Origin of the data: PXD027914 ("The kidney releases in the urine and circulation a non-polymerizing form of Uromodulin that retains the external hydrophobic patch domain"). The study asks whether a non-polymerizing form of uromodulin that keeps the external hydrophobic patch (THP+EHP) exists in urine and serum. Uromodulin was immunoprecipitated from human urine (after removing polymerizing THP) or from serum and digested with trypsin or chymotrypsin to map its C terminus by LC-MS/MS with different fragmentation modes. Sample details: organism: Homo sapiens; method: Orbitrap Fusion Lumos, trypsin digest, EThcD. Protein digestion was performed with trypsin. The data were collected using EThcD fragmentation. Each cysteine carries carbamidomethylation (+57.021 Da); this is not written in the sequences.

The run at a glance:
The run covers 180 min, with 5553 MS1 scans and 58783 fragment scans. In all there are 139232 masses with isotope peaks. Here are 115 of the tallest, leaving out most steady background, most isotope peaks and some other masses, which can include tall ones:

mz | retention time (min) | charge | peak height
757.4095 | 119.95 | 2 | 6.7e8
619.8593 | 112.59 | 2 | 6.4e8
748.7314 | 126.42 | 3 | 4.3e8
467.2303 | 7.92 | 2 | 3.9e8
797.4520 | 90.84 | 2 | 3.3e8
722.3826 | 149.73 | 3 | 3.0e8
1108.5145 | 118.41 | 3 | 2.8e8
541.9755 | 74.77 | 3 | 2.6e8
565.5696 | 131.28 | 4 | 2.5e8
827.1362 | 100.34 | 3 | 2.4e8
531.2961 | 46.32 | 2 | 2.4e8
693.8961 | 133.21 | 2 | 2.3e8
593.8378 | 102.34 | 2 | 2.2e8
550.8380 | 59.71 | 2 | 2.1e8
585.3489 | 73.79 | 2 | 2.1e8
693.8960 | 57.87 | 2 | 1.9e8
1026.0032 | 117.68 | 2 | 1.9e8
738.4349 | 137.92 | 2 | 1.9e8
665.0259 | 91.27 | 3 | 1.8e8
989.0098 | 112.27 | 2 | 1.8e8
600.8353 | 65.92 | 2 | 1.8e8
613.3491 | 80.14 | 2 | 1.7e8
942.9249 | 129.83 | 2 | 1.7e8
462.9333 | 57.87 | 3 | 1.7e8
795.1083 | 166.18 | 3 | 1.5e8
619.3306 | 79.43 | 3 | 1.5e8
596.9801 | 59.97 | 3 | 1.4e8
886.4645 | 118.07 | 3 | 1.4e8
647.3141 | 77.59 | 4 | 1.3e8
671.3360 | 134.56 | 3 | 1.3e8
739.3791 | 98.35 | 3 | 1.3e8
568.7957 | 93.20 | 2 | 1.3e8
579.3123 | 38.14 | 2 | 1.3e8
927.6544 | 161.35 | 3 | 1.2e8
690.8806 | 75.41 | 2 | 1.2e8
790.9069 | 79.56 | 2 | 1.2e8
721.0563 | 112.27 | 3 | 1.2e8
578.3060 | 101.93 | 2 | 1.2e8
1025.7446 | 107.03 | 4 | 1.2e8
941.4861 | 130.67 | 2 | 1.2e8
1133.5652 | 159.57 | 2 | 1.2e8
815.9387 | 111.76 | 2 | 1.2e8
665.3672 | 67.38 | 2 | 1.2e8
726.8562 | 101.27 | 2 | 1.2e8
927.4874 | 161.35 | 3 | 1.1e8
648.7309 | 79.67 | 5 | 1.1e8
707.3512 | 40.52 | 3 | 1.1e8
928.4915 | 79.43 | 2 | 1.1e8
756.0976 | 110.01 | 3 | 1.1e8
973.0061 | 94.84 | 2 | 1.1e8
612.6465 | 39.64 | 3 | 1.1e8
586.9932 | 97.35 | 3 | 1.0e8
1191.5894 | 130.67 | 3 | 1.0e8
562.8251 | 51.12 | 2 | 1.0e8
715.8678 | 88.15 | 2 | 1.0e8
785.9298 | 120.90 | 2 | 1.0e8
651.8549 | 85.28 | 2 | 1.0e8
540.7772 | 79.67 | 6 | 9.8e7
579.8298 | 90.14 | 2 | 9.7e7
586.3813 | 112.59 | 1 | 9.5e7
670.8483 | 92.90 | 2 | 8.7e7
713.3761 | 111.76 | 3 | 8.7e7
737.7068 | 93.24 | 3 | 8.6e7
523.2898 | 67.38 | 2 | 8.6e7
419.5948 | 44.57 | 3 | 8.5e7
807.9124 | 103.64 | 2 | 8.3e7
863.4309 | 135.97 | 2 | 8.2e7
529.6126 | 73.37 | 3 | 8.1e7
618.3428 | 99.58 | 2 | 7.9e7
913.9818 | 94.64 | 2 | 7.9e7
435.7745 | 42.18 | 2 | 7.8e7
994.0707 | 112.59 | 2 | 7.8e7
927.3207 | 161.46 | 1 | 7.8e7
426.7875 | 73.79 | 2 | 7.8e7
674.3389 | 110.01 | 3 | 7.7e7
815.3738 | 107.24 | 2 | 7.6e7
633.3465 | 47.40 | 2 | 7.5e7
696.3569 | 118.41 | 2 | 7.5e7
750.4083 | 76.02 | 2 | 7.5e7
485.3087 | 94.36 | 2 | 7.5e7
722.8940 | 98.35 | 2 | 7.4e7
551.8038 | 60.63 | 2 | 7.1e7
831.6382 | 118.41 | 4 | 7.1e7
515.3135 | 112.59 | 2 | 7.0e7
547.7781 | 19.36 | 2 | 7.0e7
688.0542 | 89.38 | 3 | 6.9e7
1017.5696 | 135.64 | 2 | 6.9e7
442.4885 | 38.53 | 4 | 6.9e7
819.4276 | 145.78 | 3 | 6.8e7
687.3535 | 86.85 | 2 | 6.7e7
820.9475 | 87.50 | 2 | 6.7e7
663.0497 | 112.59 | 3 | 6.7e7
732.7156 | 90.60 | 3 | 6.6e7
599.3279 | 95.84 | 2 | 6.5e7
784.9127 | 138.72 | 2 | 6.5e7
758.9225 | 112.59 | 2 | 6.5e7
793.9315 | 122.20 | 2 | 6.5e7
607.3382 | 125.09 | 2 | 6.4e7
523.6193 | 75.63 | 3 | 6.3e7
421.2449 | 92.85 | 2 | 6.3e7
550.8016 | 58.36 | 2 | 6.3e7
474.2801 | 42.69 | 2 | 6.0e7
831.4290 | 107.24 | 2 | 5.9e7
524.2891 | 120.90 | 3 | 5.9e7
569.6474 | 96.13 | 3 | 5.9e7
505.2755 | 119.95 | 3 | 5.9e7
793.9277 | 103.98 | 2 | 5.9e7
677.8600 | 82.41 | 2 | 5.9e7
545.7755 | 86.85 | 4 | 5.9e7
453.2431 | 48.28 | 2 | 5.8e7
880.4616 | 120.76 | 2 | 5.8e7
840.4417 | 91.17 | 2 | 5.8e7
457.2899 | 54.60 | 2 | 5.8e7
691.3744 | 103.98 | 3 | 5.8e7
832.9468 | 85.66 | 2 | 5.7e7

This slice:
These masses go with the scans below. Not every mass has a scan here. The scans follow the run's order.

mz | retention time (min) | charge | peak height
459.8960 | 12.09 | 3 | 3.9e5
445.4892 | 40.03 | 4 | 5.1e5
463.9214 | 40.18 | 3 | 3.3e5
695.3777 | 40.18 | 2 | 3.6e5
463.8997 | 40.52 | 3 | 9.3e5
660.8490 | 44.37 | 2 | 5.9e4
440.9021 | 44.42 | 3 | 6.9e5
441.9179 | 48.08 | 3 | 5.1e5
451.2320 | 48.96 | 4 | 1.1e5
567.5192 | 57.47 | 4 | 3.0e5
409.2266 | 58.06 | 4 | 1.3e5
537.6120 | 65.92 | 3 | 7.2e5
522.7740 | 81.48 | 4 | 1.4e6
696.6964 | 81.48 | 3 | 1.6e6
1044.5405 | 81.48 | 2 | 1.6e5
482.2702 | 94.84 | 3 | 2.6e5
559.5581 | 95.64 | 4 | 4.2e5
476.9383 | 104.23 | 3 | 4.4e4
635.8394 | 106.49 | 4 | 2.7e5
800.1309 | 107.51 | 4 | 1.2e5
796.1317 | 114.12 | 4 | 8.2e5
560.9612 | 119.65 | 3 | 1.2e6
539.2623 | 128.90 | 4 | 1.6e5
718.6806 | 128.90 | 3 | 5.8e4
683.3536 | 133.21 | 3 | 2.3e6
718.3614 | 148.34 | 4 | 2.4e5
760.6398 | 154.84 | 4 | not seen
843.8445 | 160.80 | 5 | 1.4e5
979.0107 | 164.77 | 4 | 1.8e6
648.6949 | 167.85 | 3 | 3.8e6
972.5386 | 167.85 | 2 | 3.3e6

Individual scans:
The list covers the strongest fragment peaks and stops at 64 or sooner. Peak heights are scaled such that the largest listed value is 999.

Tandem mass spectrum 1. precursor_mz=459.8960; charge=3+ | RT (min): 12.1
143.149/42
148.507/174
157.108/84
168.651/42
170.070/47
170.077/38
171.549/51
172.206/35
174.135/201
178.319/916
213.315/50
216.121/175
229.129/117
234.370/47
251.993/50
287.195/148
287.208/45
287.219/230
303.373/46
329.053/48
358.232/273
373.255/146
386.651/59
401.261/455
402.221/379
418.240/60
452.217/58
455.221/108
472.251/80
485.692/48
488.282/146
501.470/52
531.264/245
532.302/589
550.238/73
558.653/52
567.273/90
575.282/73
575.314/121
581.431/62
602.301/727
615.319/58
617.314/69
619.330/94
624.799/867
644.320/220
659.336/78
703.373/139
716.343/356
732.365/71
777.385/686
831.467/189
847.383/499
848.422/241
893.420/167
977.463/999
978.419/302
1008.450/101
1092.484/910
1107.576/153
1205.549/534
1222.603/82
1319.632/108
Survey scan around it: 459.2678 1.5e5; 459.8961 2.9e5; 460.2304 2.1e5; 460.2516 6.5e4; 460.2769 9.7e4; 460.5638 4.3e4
Candidate sequences:
#1 RLNMMNAEDRK	99%
Peak annotations: y3 (418.240), y6 (732.365), z2 (287.195), z3 (402.221), z4 (531.264), z5 (602.301), z6 (716.343), z7 (847.383), z8 (978.419), z10 (1205.549), c1 (174.135), c2 (287.219), c3 (401.261), c4 (532.302), c6 (777.385), c7 (848.422), c8 (977.463), c9 (1092.484), c10^2 (624.799)

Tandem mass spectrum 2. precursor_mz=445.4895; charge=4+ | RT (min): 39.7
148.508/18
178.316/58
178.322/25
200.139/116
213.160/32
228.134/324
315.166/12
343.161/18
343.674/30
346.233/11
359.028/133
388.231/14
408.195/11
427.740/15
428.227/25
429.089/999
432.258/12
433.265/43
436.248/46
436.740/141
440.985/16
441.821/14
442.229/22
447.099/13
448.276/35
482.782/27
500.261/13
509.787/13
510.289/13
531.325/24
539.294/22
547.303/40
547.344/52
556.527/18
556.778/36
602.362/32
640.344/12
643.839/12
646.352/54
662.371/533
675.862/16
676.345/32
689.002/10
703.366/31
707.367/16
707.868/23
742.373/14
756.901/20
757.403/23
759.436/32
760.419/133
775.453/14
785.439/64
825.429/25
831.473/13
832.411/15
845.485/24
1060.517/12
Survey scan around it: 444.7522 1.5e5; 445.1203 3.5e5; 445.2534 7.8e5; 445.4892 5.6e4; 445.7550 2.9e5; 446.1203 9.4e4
Candidate sequences:
#1 KNWAWEEVKPQVHK	90%
Peak annotations: y8^2 (482.782), y9^2 (547.303), y10^2 (640.344), y11^2 (675.862), z9^2 (539.294), b4 (500.261), b5^2 (343.674), b6^2 (408.195), c5 (703.366), c6 (832.411), c8 (1060.517), c11^2 (707.367), c12^2 (756.901), c13^2 (825.429), precursor-H2O^4 (440.985), c11^2+i (707.868), c12^2+i (757.403)
Likely co-fragmented peptide: NLDVSTLK, charge 2, m/z 445.25; its peaks: b2 (228.134), b3 (343.161), b4 (442.229), y4 (448.276), y5 (547.344), y6 (662.371), y7 (775.453)

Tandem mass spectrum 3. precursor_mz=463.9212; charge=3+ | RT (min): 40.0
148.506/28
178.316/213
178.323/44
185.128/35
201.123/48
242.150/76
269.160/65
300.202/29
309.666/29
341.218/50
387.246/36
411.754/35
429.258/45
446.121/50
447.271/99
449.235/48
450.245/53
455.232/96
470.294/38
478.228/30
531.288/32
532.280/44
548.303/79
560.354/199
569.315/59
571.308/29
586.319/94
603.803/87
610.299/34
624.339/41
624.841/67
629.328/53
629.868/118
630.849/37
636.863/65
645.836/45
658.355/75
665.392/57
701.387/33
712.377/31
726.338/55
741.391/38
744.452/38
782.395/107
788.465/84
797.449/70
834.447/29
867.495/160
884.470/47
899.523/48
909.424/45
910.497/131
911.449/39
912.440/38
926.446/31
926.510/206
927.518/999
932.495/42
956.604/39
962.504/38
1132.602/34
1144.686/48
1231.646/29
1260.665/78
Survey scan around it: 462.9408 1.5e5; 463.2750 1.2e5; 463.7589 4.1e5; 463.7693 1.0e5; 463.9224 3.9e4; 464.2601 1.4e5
Candidate sequences:
#1 AALAYQAQQAVQK	90%
Peak annotations: y6 (701.387), y9^2 (532.280), y11^2 (624.339), z4 (429.258), z8 (884.470), z11 (1231.646), c8 (834.447), c9 (962.504), c11 (1132.602), c12 (1260.665)

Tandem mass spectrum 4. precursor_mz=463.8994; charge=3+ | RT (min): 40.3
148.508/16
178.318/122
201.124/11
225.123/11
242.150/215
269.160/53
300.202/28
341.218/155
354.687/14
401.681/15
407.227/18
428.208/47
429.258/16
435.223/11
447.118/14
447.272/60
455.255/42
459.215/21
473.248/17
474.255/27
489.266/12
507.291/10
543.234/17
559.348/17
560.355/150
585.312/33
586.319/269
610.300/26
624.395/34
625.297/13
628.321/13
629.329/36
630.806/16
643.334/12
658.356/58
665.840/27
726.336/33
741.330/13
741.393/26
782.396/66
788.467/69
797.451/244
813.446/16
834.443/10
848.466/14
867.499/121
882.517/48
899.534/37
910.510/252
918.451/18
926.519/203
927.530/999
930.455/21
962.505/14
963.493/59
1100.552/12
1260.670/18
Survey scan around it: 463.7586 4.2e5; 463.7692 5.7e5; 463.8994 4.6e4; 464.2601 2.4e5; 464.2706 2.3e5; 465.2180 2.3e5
Candidate sequences:
#1 ICHDYIVDVQK	90%
Peak annotations: y4 (489.266), z4 (473.248), z7 (848.466), z8 (963.493), z9 (1100.552), b6^2 (401.681), c3 (428.208), c4 (543.234), c7 (918.451), c10^2 (630.806), z4+H (474.255)

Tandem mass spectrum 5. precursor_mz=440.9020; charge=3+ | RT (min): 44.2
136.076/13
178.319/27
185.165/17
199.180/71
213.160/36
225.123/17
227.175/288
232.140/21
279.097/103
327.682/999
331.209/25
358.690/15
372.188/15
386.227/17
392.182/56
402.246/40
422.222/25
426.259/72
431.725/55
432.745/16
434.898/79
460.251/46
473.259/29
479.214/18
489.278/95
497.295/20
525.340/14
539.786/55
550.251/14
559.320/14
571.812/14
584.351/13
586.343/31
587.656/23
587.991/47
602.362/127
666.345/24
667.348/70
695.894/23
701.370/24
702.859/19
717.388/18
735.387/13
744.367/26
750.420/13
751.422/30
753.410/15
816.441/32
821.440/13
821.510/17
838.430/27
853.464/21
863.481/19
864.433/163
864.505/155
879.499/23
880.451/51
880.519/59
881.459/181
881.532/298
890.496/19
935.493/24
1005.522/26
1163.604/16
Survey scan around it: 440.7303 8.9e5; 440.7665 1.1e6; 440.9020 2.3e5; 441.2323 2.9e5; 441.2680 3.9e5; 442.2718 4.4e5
Candidate sequences:
#1 ELGDHPLVGEVR	90%
Peak annotations: y4 (460.251), y5 (559.320), y10^2 (539.786), z8 (890.496), z9 (1005.522), c9 (935.493), c11 (1163.604), b2-H2O (225.123), b7-H2O (744.367), b8-H2O^2 (422.222), precursor-H2O^3 (434.898)
Likely co-fragmented peptide: YDLSAVGR, charge 2, m/z 440.73; its peaks: y2 (232.140), b2 (279.097), y3 (331.209), b3 (392.182), y4 (402.246), b4 (479.214), y5 (489.278), b5 (550.251), y6 (602.362), y7 (717.388)

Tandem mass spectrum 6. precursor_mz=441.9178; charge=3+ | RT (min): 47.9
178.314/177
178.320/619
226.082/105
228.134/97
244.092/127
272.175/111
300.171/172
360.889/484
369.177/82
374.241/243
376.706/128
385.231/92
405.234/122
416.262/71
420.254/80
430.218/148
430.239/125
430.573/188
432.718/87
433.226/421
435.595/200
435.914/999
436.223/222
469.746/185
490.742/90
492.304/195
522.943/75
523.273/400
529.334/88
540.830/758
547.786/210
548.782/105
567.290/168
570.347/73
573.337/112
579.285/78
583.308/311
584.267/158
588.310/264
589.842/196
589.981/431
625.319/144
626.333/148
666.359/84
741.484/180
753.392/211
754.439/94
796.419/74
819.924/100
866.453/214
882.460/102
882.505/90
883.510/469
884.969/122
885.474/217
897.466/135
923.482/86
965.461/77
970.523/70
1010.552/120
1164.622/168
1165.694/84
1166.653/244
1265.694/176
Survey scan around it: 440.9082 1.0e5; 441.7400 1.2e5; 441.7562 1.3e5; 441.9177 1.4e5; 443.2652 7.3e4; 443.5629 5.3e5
Candidate sequences:
#1 ENPPELVTLRR	99%
Peak annotations: y8^2 (492.304), y9^2 (540.830), y9^3 (360.889), z4 (529.334), z6 (741.484), z10^2 (589.842), b2 (244.092), c5 (584.267), c7 (796.419), c8 (897.466), c9 (1010.552), c10 (1166.653), b2-H2O (226.082), precursor-H2O^3 (435.914)

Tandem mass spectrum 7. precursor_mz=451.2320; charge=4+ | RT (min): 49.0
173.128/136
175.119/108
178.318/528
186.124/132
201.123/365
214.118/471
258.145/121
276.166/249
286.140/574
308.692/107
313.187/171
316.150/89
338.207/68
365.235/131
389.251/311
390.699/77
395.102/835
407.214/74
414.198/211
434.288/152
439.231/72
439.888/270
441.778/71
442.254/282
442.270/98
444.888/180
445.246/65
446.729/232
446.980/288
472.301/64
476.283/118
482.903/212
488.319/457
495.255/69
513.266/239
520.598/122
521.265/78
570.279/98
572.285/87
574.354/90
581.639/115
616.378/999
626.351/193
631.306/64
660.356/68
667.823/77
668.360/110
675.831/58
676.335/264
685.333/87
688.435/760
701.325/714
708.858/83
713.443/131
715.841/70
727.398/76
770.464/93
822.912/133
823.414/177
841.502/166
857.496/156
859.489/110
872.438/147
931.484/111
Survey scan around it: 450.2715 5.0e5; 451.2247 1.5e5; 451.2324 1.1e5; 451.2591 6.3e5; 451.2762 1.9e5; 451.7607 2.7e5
Candidate sequences:
#1 ELLEGTRDEAERLDR	99%
Peak annotations: y1 (175.119), y11^3 (439.888), y12^3 (482.903), y13^3 (520.598), y13^4 (390.699), z7 (872.438), z9^2 (572.285), z12^2 (715.841), c6 (660.356), c8 (931.484), c12^2 (708.858), c14^2 (822.912), b3-H2O (338.207), precursor-H2O^4 (446.729), precursor-H2O^4+i (446.980), c14^2+i (823.414)
Likely co-fragmented peptide: DGLQVLTR, charge 2, m/z 451.26; its peaks: y2 (276.166), b3 (286.140), y3 (389.251), b4 (414.198), y4 (488.319), b5 (513.266), y5 (616.378), b6 (626.351), b7 (727.398)

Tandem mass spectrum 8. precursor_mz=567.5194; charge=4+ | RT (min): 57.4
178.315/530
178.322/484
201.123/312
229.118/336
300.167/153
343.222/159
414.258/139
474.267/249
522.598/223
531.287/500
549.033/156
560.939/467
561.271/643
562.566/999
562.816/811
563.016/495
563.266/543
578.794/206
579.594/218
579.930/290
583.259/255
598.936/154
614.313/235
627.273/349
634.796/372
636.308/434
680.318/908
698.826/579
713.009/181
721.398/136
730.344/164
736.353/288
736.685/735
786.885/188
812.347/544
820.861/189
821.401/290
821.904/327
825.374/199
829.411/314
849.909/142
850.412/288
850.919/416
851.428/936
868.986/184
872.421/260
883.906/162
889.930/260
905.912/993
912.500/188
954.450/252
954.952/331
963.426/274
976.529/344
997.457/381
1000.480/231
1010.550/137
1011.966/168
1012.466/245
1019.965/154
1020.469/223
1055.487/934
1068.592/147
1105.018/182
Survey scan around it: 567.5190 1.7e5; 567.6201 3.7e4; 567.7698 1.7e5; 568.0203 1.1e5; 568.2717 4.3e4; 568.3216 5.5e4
Candidate sequences:
#1 DIDEHTPATDRQDEIGDLAR	75%
#2 DIDEHTPATDRQDEIGDIAR	25%
Peak annotations under the best match: y4 (474.267), y5 (531.287), y15^2 (829.411), y18^2 (1019.965), y18^3 (680.318), z3 (343.222), z8 (872.421), z9 (1000.480), z10^2 (578.794), z11^2 (636.308), z15^2 (821.401), z16^2 (889.930), z17^2 (954.450), z18^2 (1011.966), b2 (229.118), b14^2 (812.347), b15^3 (579.594), c5 (627.273), c7 (825.374), c9 (997.457), c11^2 (634.796), c12^2 (698.826), c14^2 (820.861), c16^2 (905.912), c17^2 (963.426), c19^2 (1055.487), a2 (201.123), precursor-H2O^4 (563.016), precursor-NH3^4 (563.266), b15^3+i (579.930), z15^2+i (821.904), z17^2+i (954.952), z18^2+i (1012.466), y18^2+i (1020.469)

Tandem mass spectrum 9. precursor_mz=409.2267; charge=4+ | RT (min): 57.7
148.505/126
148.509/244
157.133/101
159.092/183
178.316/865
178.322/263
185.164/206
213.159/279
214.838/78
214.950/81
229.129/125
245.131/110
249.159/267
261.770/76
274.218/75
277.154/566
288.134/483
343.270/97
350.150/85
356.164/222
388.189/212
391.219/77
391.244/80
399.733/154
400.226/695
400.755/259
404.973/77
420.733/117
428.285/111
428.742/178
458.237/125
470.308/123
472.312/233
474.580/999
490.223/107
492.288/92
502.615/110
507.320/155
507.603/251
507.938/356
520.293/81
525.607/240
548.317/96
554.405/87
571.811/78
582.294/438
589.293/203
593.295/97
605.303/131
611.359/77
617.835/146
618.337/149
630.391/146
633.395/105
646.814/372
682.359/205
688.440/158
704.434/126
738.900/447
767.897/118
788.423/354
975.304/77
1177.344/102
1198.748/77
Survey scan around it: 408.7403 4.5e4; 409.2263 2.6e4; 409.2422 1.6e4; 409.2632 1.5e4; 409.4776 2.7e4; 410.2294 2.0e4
Candidate sequences:
#1 LVIEHGERPWELR	65%
#2 LVLEHGERPWELR	20%
Peak annotations under the best match: y6^2 (428.742), y11^3 (474.580), y12^3 (507.603), z6^2 (420.733), z9^2 (582.294), z10^2 (646.814), b2 (213.159), c3 (343.270), c4 (472.312), c10^2 (617.835), c11^2 (682.359), c12^2 (738.900), a2 (185.164), Imm-W (159.092), y12^3+i (507.938), c10^2+i (618.337)

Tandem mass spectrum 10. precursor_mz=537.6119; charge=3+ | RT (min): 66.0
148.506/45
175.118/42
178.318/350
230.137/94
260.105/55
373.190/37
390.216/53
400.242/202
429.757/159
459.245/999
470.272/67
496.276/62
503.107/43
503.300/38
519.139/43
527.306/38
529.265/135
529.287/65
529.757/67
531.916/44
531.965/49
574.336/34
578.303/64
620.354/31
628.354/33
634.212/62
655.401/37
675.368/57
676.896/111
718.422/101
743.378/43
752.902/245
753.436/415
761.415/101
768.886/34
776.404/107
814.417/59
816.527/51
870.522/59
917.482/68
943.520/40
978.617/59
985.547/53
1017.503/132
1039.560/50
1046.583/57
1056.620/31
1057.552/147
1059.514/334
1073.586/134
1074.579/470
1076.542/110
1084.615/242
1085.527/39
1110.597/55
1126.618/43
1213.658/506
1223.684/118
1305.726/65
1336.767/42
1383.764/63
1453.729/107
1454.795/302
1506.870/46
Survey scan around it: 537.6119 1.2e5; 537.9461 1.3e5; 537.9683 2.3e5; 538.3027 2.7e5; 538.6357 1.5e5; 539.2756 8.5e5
Candidate sequences:
#1 CEDPDLPLKTPIGR	90%
Peak annotations: y1 (175.118), z5 (527.306), z6 (655.401), z9 (978.617), z12 (1305.726), c5 (634.212), c9 (1085.527), c13 (1453.729)

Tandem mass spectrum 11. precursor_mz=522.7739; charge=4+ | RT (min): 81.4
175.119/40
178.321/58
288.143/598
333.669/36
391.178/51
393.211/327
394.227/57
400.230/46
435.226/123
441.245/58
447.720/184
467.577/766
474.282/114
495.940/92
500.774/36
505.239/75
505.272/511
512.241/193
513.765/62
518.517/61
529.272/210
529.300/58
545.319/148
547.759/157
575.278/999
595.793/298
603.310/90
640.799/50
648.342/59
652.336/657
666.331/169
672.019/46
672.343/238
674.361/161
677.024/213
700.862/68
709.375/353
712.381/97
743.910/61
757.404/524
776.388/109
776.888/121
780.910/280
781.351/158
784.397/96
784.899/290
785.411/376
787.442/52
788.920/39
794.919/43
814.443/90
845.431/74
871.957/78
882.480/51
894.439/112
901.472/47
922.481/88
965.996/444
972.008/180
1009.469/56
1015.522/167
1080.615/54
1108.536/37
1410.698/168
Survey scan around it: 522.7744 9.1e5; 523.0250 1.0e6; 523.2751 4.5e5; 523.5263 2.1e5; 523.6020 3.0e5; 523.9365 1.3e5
Candidate sequences:
#1 ERPEHDIDVVIPIPDTSR	99%
Peak annotations: y1 (175.119), y5 (575.278), y5^2 (288.143), y7 (785.411), y7^2 (393.211), y14^2 (788.920), z6 (672.343), z8 (882.480), z10 (1080.615), z13^2 (712.381), z14^2 (780.910), z15^2 (845.431), z17^2 (972.008), z17^3 (648.342), b4 (512.241), b10^2 (595.793), b11^2 (652.336), b11^3 (435.226), b12^2 (700.862), b12^3 (467.577), b13^2 (757.404), b13^3 (505.272), c3 (400.230), c4 (529.272), c5 (666.331), c5^2 (333.669), c6 (781.351), c7 (894.439), c7^2 (447.720), c8 (1009.469), c8^2 (505.239), c9 (1108.536), c12^2 (709.375), c14^2 (814.443), c15^2 (871.957), c16^2 (922.481), c17^2 (965.996), precursor-NH3^4 (518.517)

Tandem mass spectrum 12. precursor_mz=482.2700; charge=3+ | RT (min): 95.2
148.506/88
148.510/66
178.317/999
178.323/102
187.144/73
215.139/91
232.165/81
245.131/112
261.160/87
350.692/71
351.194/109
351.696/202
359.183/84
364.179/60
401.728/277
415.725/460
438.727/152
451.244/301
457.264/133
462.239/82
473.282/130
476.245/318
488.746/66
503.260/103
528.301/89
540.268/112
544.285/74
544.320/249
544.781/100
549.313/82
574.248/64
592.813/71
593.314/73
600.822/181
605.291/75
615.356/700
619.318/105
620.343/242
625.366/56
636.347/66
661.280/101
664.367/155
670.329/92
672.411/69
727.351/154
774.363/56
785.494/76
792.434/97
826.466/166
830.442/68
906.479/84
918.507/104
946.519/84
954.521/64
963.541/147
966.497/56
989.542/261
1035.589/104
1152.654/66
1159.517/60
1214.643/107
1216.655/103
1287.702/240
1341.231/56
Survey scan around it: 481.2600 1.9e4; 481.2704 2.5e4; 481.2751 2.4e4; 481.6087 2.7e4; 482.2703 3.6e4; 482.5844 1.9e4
Candidate sequences:
#1 TIM[Oxidation]LQNIAANIAR	99%
Peak annotations: y4 (473.282), y5 (544.320), y6 (615.356), z4 (457.264), z5 (528.301), z8 (826.466), z9 (954.521), z11 (1214.643), z12^2 (664.367), b2 (215.139), b7 (830.442), c2 (232.165), c5 (620.343), c8 (918.507), c9 (989.542), c12 (1287.702), a2 (187.144)

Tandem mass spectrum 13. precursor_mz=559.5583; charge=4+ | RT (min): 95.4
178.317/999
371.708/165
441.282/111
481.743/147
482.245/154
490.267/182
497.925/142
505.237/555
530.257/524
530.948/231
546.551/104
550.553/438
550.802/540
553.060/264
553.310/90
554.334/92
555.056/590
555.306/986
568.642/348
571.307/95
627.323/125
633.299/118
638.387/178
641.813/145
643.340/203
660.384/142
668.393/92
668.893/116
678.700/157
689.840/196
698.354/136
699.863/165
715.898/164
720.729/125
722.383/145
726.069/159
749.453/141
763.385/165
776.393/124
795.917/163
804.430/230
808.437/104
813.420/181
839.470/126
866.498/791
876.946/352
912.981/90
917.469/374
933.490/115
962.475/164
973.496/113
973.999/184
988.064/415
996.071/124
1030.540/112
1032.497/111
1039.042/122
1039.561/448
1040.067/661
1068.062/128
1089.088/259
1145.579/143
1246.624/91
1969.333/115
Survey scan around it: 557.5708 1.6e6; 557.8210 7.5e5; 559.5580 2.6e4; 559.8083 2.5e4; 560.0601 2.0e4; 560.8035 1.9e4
Candidate sequences:
#1 EDSRLPTTDLTQIHQLVIR	85%
#2 EDSRLPTTDLTQIHQIVIR	15%
Peak annotations under the best match: y9^2 (554.334), y11^2 (668.393), y17^2 (996.071), z6 (749.453), z11^2 (660.384), z15^2 (866.498), z17^2 (988.064), b6 (698.354), c4 (505.237), c8 (917.469), c9 (1032.497), c10 (1145.579), c11 (1246.624), c15^2 (876.946), c16^2 (933.490), c18^2 (1039.561), precursor-H2O^4 (555.056), precursor-NH3^4 (555.306), y11^2+i (668.893), c18^2+i (1040.067)

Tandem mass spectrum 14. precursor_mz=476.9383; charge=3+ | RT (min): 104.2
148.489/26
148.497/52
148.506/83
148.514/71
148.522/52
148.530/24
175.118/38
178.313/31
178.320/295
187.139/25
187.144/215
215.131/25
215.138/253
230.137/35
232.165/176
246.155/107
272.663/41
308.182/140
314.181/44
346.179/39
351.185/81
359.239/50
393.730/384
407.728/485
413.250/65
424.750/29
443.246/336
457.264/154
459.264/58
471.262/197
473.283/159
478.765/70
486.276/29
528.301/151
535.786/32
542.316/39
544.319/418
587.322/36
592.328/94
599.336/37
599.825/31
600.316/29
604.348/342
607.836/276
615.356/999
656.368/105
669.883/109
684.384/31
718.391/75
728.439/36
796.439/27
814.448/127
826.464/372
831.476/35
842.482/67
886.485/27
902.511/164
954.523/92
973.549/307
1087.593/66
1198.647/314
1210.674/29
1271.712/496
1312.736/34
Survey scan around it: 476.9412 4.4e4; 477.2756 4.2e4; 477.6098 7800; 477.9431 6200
Relative to scan 12, the neutral mass is about 16.00 Da lighter. Recurring here: that scan's c2, y4, y5, y6, z4, z5, z8 and z9. Moved by the same mass: that scan's b7 to 814.448, c5 to 604.348, c8 to 902.511, c9 to 973.549, c12 to 1271.712.
Candidate sequences:
#1 TIMLQNIAANIAR	99%
Peak annotations: y1 (175.118), y2 (246.155), y3 (359.239), y4 (473.283), y5 (544.319), y5^2 (272.663), y6 (615.356), y6^2 (308.182), y7 (728.439), y8 (842.482), y10^2 (542.316), y11^2 (607.836), z2 (230.137), z4 (457.264), z5 (528.301), z6 (599.336), z8 (826.464), z9 (954.523), z11 (1198.647), z11^2 (599.825), z12^2 (656.368), b2 (215.138), b3 (346.179), b4 (459.264), b5 (587.322), b7 (814.448), c2 (232.165), c5 (604.348), c6 (718.391), c7 (831.476), c8 (902.511), c9 (973.549), c10 (1087.593), c12 (1271.712), z12+H (1312.736), b7-H2O (796.439), a2 (187.144), precursor-NH3^3 (471.262), int IMLQ (486.276)

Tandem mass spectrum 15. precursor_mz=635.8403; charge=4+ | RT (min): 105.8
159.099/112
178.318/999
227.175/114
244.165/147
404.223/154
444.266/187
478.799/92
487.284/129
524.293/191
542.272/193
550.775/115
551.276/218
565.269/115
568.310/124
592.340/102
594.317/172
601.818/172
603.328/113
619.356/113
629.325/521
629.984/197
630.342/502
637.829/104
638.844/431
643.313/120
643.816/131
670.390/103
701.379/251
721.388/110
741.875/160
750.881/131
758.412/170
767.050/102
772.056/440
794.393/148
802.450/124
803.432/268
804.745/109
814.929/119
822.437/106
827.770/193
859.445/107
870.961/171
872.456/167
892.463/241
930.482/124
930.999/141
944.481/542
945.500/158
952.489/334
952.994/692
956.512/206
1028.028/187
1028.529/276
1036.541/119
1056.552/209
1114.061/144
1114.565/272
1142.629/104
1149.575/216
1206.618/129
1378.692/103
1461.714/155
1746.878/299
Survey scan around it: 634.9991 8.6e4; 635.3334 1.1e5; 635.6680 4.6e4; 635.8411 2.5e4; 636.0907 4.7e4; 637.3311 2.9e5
Candidate sequences:
#1 LIGADNAIEWIAAGKENKAEDALK	99%
Peak annotations: y11^2 (601.818), y15^2 (822.437), y22^3 (772.056), z7 (758.412), z8 (872.456), z12^2 (629.325), z14^2 (721.388), z19^2 (1028.028), b2 (227.175), c5 (487.284), c17^2 (892.463), c18^2 (956.512), c20^2 (1056.552), c21^2 (1114.061), c22^2 (1149.575), b14-NH3 (1378.692), z19^2+i (1028.529), c21^2+i (1114.565)

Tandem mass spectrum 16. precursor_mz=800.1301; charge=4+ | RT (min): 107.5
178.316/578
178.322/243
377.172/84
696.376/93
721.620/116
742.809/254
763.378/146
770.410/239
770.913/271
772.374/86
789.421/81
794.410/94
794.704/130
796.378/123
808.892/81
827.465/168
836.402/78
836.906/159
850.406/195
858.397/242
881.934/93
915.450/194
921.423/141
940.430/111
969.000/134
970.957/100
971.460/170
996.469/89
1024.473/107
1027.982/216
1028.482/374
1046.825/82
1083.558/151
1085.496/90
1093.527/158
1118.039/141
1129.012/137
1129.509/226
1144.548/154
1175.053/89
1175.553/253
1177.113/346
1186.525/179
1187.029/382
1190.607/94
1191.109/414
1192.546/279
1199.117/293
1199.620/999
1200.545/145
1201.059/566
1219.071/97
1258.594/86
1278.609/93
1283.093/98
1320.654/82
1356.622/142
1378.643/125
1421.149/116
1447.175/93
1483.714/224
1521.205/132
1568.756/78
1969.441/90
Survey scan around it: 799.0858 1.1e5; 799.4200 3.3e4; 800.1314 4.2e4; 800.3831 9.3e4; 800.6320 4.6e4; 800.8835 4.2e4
Candidate sequences:
#1 LQTQM[Oxidation]QSDKNIYDGWVNDSDLIGTHFR	99%
Peak annotations: y14^2 (808.892), z7 (827.465), z10 (1144.548), z11 (1258.594), z13^2 (772.374), z15^2 (858.397), z17^2 (996.469), z20^2 (1175.053), c6 (763.378), c7 (850.406), c9 (1093.527), c11 (1320.654), c12 (1483.714), c15^2 (921.423), c16^2 (970.957), c17^2 (1027.982), c18^2 (1085.496), c19^2 (1129.012), c20^2 (1186.525), c24^2 (1378.643), c25^2 (1447.175), c16^2+i (971.460), c17^2+i (1028.482), c19^2+i (1129.509), c20^2+i (1187.029)

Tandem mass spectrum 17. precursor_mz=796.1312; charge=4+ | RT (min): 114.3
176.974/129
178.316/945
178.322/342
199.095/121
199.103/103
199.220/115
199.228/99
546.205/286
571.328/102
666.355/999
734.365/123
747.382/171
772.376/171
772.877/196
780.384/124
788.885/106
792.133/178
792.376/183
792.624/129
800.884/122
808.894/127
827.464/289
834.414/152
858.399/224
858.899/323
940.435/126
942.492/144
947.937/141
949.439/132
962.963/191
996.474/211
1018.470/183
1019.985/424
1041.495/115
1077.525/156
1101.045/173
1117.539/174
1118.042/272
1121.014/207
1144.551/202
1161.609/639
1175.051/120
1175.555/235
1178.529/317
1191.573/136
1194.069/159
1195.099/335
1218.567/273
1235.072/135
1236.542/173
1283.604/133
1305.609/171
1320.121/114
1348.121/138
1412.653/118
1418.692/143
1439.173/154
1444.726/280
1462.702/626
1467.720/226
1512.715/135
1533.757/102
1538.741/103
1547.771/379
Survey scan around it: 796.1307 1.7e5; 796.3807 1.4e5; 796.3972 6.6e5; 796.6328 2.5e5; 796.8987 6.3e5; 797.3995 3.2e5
Against scan 16, the neutral mass is about 16.00 Da lighter. Recurring here: scan 16's y14^2, z7, z10, z13^2, z15^2, z17^2 and z20^2. Shifted by that mass, divided by the ion's charge: that scan's c6 to 747.382, c7 to 834.414, c9 to 1077.525, c12 to 1467.720, c16^2 to 962.963.
Candidate sequences:
#1 LQTQMQSDKNIYDGWVNDSDLIGTHFR	99%
Peak annotations: y13^2 (780.384), y14^2 (808.894), y16^2 (947.937), z7 (827.464), z8 (942.492), z10 (1144.551), z13^2 (772.376), z14^2 (800.884), z15^2 (858.399), z17^2 (996.474), z19^2 (1117.539), z20^2 (1175.051), z21^2 (1218.567), z23^2 (1348.121), c6 (747.382), c7 (834.414), c8 (949.439), c9 (1077.525), c10 (1191.573), c12 (1467.720), c12^2 (734.365), c16^2 (962.963), c17^2 (1019.985), c19^2 (1121.014), c20^2 (1178.529), c21^2 (1235.072), c23^2 (1320.121), c25^2 (1439.173), c26^2 (1512.715), z13^2+i (772.877), z15^2+i (858.899), z19^2+i (1118.042), z20^2+i (1175.555)

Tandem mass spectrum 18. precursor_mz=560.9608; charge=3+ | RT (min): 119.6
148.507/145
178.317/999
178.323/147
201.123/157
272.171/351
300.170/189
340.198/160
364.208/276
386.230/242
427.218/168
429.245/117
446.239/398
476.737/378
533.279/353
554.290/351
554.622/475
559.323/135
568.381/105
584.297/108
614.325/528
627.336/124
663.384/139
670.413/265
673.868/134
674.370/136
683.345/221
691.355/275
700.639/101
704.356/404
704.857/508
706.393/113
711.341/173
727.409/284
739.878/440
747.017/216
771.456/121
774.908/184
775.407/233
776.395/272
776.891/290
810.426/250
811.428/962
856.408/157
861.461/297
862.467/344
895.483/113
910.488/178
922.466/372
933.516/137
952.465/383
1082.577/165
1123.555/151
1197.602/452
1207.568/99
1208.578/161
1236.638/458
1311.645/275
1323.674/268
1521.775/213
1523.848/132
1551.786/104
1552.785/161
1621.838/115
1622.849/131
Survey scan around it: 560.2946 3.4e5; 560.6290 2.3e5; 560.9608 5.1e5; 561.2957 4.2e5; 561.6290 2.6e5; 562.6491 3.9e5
Candidate sequences:
#1 LWELFDTCIKDIK	99%
Peak annotations: y11^2 (691.355), z7 (861.461), z9 (1123.555), z10 (1236.638), z11^2 (683.345), b2 (300.170), b11^2 (711.341), c3 (446.239), c4 (559.323), c5 (706.393), c7 (922.466), c10 (1323.674), c12 (1551.786), c12^2 (776.395), z7+H (862.467), c12^2+i (776.891), c12+i (1552.785)

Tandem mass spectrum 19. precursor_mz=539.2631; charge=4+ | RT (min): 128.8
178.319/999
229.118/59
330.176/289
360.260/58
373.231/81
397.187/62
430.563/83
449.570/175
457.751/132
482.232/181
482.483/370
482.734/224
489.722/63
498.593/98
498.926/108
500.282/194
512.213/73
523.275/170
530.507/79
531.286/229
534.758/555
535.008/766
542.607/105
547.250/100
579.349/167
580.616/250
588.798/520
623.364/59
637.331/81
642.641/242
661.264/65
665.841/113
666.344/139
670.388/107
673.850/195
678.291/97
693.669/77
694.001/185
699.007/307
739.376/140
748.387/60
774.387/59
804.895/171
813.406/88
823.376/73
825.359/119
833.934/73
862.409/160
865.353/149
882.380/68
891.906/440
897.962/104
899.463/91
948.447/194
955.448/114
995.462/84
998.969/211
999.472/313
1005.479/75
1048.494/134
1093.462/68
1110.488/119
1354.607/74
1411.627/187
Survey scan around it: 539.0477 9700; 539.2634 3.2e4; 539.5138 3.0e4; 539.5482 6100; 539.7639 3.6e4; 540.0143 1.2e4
Candidate sequences:
#1 EVWDMFGIDFPGHPHLTR	99%
Peak annotations: y5 (623.364), y8^2 (457.751), y9^2 (531.286), y10^2 (588.798), y11^3 (430.563), y12^2 (673.850), y12^3 (449.570), y13^3 (498.593), y15^3 (580.616), y16^3 (642.641), y16^4 (482.232), z3 (373.231), z9^2 (523.275), z11^2 (637.331), z12^2 (665.841), z13^2 (739.376), z14^2 (804.895), z15^2 (862.409), z16^2 (955.448), b2 (229.118), b5 (661.264), b7 (865.353), b9 (1093.462), c4 (547.250), c5 (678.291), c6 (825.359), c7 (882.380), c8 (995.462), c9 (1110.488), c11 (1354.607), c12 (1411.627), c14^2 (823.376), c15^2 (891.906), c16^2 (948.447), c17^2 (998.969), b3-H2O (397.187), b4-H2O (512.213), precursor-H2O^4 (534.758), precursor-NH3^4 (535.008), y16^4+i (482.483), y16^4+2i (482.734), y13^3+i (498.926), z12^2+i (666.344), c17^2+i (999.472)

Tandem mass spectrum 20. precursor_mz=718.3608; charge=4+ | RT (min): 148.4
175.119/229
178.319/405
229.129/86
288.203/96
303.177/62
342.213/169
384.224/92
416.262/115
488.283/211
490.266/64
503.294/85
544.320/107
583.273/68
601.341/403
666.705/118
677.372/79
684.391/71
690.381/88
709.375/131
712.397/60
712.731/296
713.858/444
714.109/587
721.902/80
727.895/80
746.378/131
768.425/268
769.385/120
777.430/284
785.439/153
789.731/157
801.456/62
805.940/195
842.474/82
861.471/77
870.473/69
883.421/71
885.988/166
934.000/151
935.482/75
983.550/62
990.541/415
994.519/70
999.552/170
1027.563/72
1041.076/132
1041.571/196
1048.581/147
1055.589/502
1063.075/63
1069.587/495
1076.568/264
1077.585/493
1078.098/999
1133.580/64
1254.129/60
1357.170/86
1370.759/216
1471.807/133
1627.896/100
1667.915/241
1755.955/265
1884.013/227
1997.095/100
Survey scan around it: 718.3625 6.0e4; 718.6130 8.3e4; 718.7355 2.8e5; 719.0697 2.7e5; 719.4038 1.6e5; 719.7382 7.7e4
Candidate sequences:
#1 EFAGVTTVATLQDKVEYYVDHTIDR	90%
Peak annotations: y1 (175.119), y12^2 (769.385), y19^2 (1133.580), z9^2 (583.273), z22^2 (1254.129), c10 (994.519), c17^2 (935.482), c24^2 (1357.170), precursor-H2O^4 (713.858), precursor-NH3^4 (714.109)
Likely co-fragmented peptide: GVNLSQITGLAGLETVGQQLR, charge 3, m/z 718.74; its peaks: y2 (288.203), b4 (384.224), y3 (416.262), y4 (544.320), y5 (601.341), b7 (712.397), y7 (801.456), b9 (870.473), b10 (983.550)

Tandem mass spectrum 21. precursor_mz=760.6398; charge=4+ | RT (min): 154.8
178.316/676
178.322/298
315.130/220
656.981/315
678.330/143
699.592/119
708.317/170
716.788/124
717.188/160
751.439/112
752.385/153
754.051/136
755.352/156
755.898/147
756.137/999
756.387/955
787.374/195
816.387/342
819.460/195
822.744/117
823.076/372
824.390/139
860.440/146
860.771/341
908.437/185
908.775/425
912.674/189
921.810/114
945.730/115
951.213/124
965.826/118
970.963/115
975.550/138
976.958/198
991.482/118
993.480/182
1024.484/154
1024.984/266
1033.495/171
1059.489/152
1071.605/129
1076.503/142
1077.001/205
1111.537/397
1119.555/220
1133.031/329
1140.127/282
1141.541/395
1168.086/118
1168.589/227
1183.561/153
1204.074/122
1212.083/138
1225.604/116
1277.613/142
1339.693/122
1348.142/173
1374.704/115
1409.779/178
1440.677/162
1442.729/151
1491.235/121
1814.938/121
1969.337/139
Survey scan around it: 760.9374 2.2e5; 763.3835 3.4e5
Candidate sequences:
#1 EFALIDLGVLSPHFEAGNWETPGIDRR	90%
Peak annotations: y14^2 (824.390), y17^3 (656.981), y20^2 (1119.555), y22^3 (822.744), y23^3 (860.440), y25^3 (921.810), z12^2 (678.330), z14^2 (816.387), z17^2 (976.958), z18^2 (1033.495), z20^2 (1111.537), z21^2 (1168.086), z22^2 (1225.604), b10 (1071.605), c7 (819.460), c9 (975.550), c13 (1409.779), b22-NH3^2 (1204.074), precursor-H2O^4 (756.137), precursor-NH3^4 (756.387), y23^3+i (860.771), z21^2+i (1168.589)

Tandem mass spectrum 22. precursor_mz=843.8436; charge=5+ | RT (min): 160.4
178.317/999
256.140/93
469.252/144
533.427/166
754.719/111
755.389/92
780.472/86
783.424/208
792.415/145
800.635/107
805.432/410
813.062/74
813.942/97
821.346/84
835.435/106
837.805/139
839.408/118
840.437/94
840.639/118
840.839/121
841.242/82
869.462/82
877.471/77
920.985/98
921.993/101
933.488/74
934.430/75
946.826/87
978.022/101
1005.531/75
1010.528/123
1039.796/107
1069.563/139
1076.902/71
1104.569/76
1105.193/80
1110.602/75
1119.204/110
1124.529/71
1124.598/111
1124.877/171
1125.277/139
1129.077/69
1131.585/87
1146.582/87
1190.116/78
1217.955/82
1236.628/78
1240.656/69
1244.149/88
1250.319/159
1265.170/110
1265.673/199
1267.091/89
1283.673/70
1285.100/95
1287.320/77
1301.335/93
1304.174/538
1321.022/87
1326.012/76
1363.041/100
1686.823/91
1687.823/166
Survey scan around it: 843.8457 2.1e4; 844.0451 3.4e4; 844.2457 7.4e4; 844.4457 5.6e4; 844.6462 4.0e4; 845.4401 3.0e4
Candidate sequences:
#1 THNVLVVDDEPKLCDLLTQALSQNGIQVFSAGNGLHALK	90%
Peak annotations: y17^2 (877.471), y18^2 (920.985), z16^2 (805.432), z17^2 (869.462), z30^3 (1069.563), z37^3 (1321.022), b20^2 (1131.585), b20^3 (754.719), b21^3 (792.415), c2 (256.140), c4 (469.252), c7 (780.472), c9 (1010.528), c11 (1236.628), c19^2 (1104.569), c23^2 (1304.174), c34^3 (1217.955), c36^3 (1301.335), precursor-NH3^5 (840.437), precursor-NH3^5+i (840.639), precursor-NH3^5+2i (840.839)

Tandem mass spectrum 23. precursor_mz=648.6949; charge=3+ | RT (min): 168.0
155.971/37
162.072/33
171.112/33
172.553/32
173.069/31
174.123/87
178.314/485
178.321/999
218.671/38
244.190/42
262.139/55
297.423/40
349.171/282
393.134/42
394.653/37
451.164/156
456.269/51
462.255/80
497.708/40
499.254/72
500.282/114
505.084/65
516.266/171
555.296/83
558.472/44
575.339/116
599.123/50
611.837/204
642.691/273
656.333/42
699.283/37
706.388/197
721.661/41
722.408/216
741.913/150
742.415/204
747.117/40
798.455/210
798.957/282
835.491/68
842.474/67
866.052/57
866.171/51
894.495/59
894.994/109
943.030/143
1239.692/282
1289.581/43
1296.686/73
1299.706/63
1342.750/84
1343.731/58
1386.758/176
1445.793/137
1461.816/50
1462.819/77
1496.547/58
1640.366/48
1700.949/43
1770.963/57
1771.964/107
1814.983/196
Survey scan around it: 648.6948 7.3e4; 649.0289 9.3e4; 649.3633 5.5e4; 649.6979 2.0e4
Candidate sequences:
#1 VGTPQDVAEVILFLLSDK	99%
Peak annotations: y2 (262.139), y3 (349.171), y4 (462.255), y5 (575.339), y6 (722.408), y7 (835.491), y13 (1461.816), y16^2 (894.495), z6 (706.388), z13 (1445.793), z16 (1771.964), c2 (174.123), c5 (500.282), c12 (1239.692), c13 (1386.758), c17 (1814.983), y16-NH3 (1770.963), precursor-H2O^3 (642.691), y16^2+i (894.994), y13+i (1462.819)

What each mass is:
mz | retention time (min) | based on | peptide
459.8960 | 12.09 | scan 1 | RLNMMNAEDRK
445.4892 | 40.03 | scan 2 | KNWAWEEVKPQVHK
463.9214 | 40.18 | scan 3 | AALAYQAQQAVQK
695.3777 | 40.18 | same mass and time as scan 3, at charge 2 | AALAYQAQQAVQK
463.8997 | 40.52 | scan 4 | ICHDYIVDVQK
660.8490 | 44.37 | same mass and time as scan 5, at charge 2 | ELGDHPLVGEVR
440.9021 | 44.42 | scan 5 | ELGDHPLVGEVR
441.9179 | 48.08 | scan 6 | ENPPELVTLRR
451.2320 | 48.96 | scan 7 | ELLEGTRDEAERLDR
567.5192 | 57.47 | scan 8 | DIDEHTPATDRQDEIGDLAR (I or L uncertain)
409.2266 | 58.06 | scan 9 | LVIEHGERPWELR (I or L uncertain)
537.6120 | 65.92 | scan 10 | CEDPDLPLKTPIGR
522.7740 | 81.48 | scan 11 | ERPEHDIDVVIPIPDTSR
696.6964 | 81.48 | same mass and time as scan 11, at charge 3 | ERPEHDIDVVIPIPDTSR
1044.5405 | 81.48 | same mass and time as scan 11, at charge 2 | ERPEHDIDVVIPIPDTSR
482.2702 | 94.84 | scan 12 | TIM[Oxidation]LQNIAANIAR
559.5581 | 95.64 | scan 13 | EDSRLPTTDLTQIHQLVIR
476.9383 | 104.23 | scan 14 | TIMLQNIAANIAR
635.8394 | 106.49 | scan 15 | LIGADNAIEWIAAGKENKAEDALK
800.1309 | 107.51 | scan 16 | LQTQM[Oxidation]QSDKNIYDGWVNDSDLIGTHFR
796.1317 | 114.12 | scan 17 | LQTQMQSDKNIYDGWVNDSDLIGTHFR
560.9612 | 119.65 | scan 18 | LWELFDTCIKDIK
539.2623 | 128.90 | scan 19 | EVWDMFGIDFPGHPHLTR
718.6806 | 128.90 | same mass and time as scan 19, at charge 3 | EVWDMFGIDFPGHPHLTR
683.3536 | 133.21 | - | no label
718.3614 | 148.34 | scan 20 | EFAGVTTVATLQDKVEYYVDHTIDR
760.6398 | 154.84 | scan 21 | EFALIDLGVLSPHFEAGNWETPGIDRR
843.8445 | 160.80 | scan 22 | THNVLVVDDEPKLCDLLTQALSQNGIQVFSAGNGLHALK
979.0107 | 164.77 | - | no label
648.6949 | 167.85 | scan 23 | VGTPQDVAEVILFLLSDK
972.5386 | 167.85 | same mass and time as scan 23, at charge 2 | VGTPQDVAEVILFLLSDK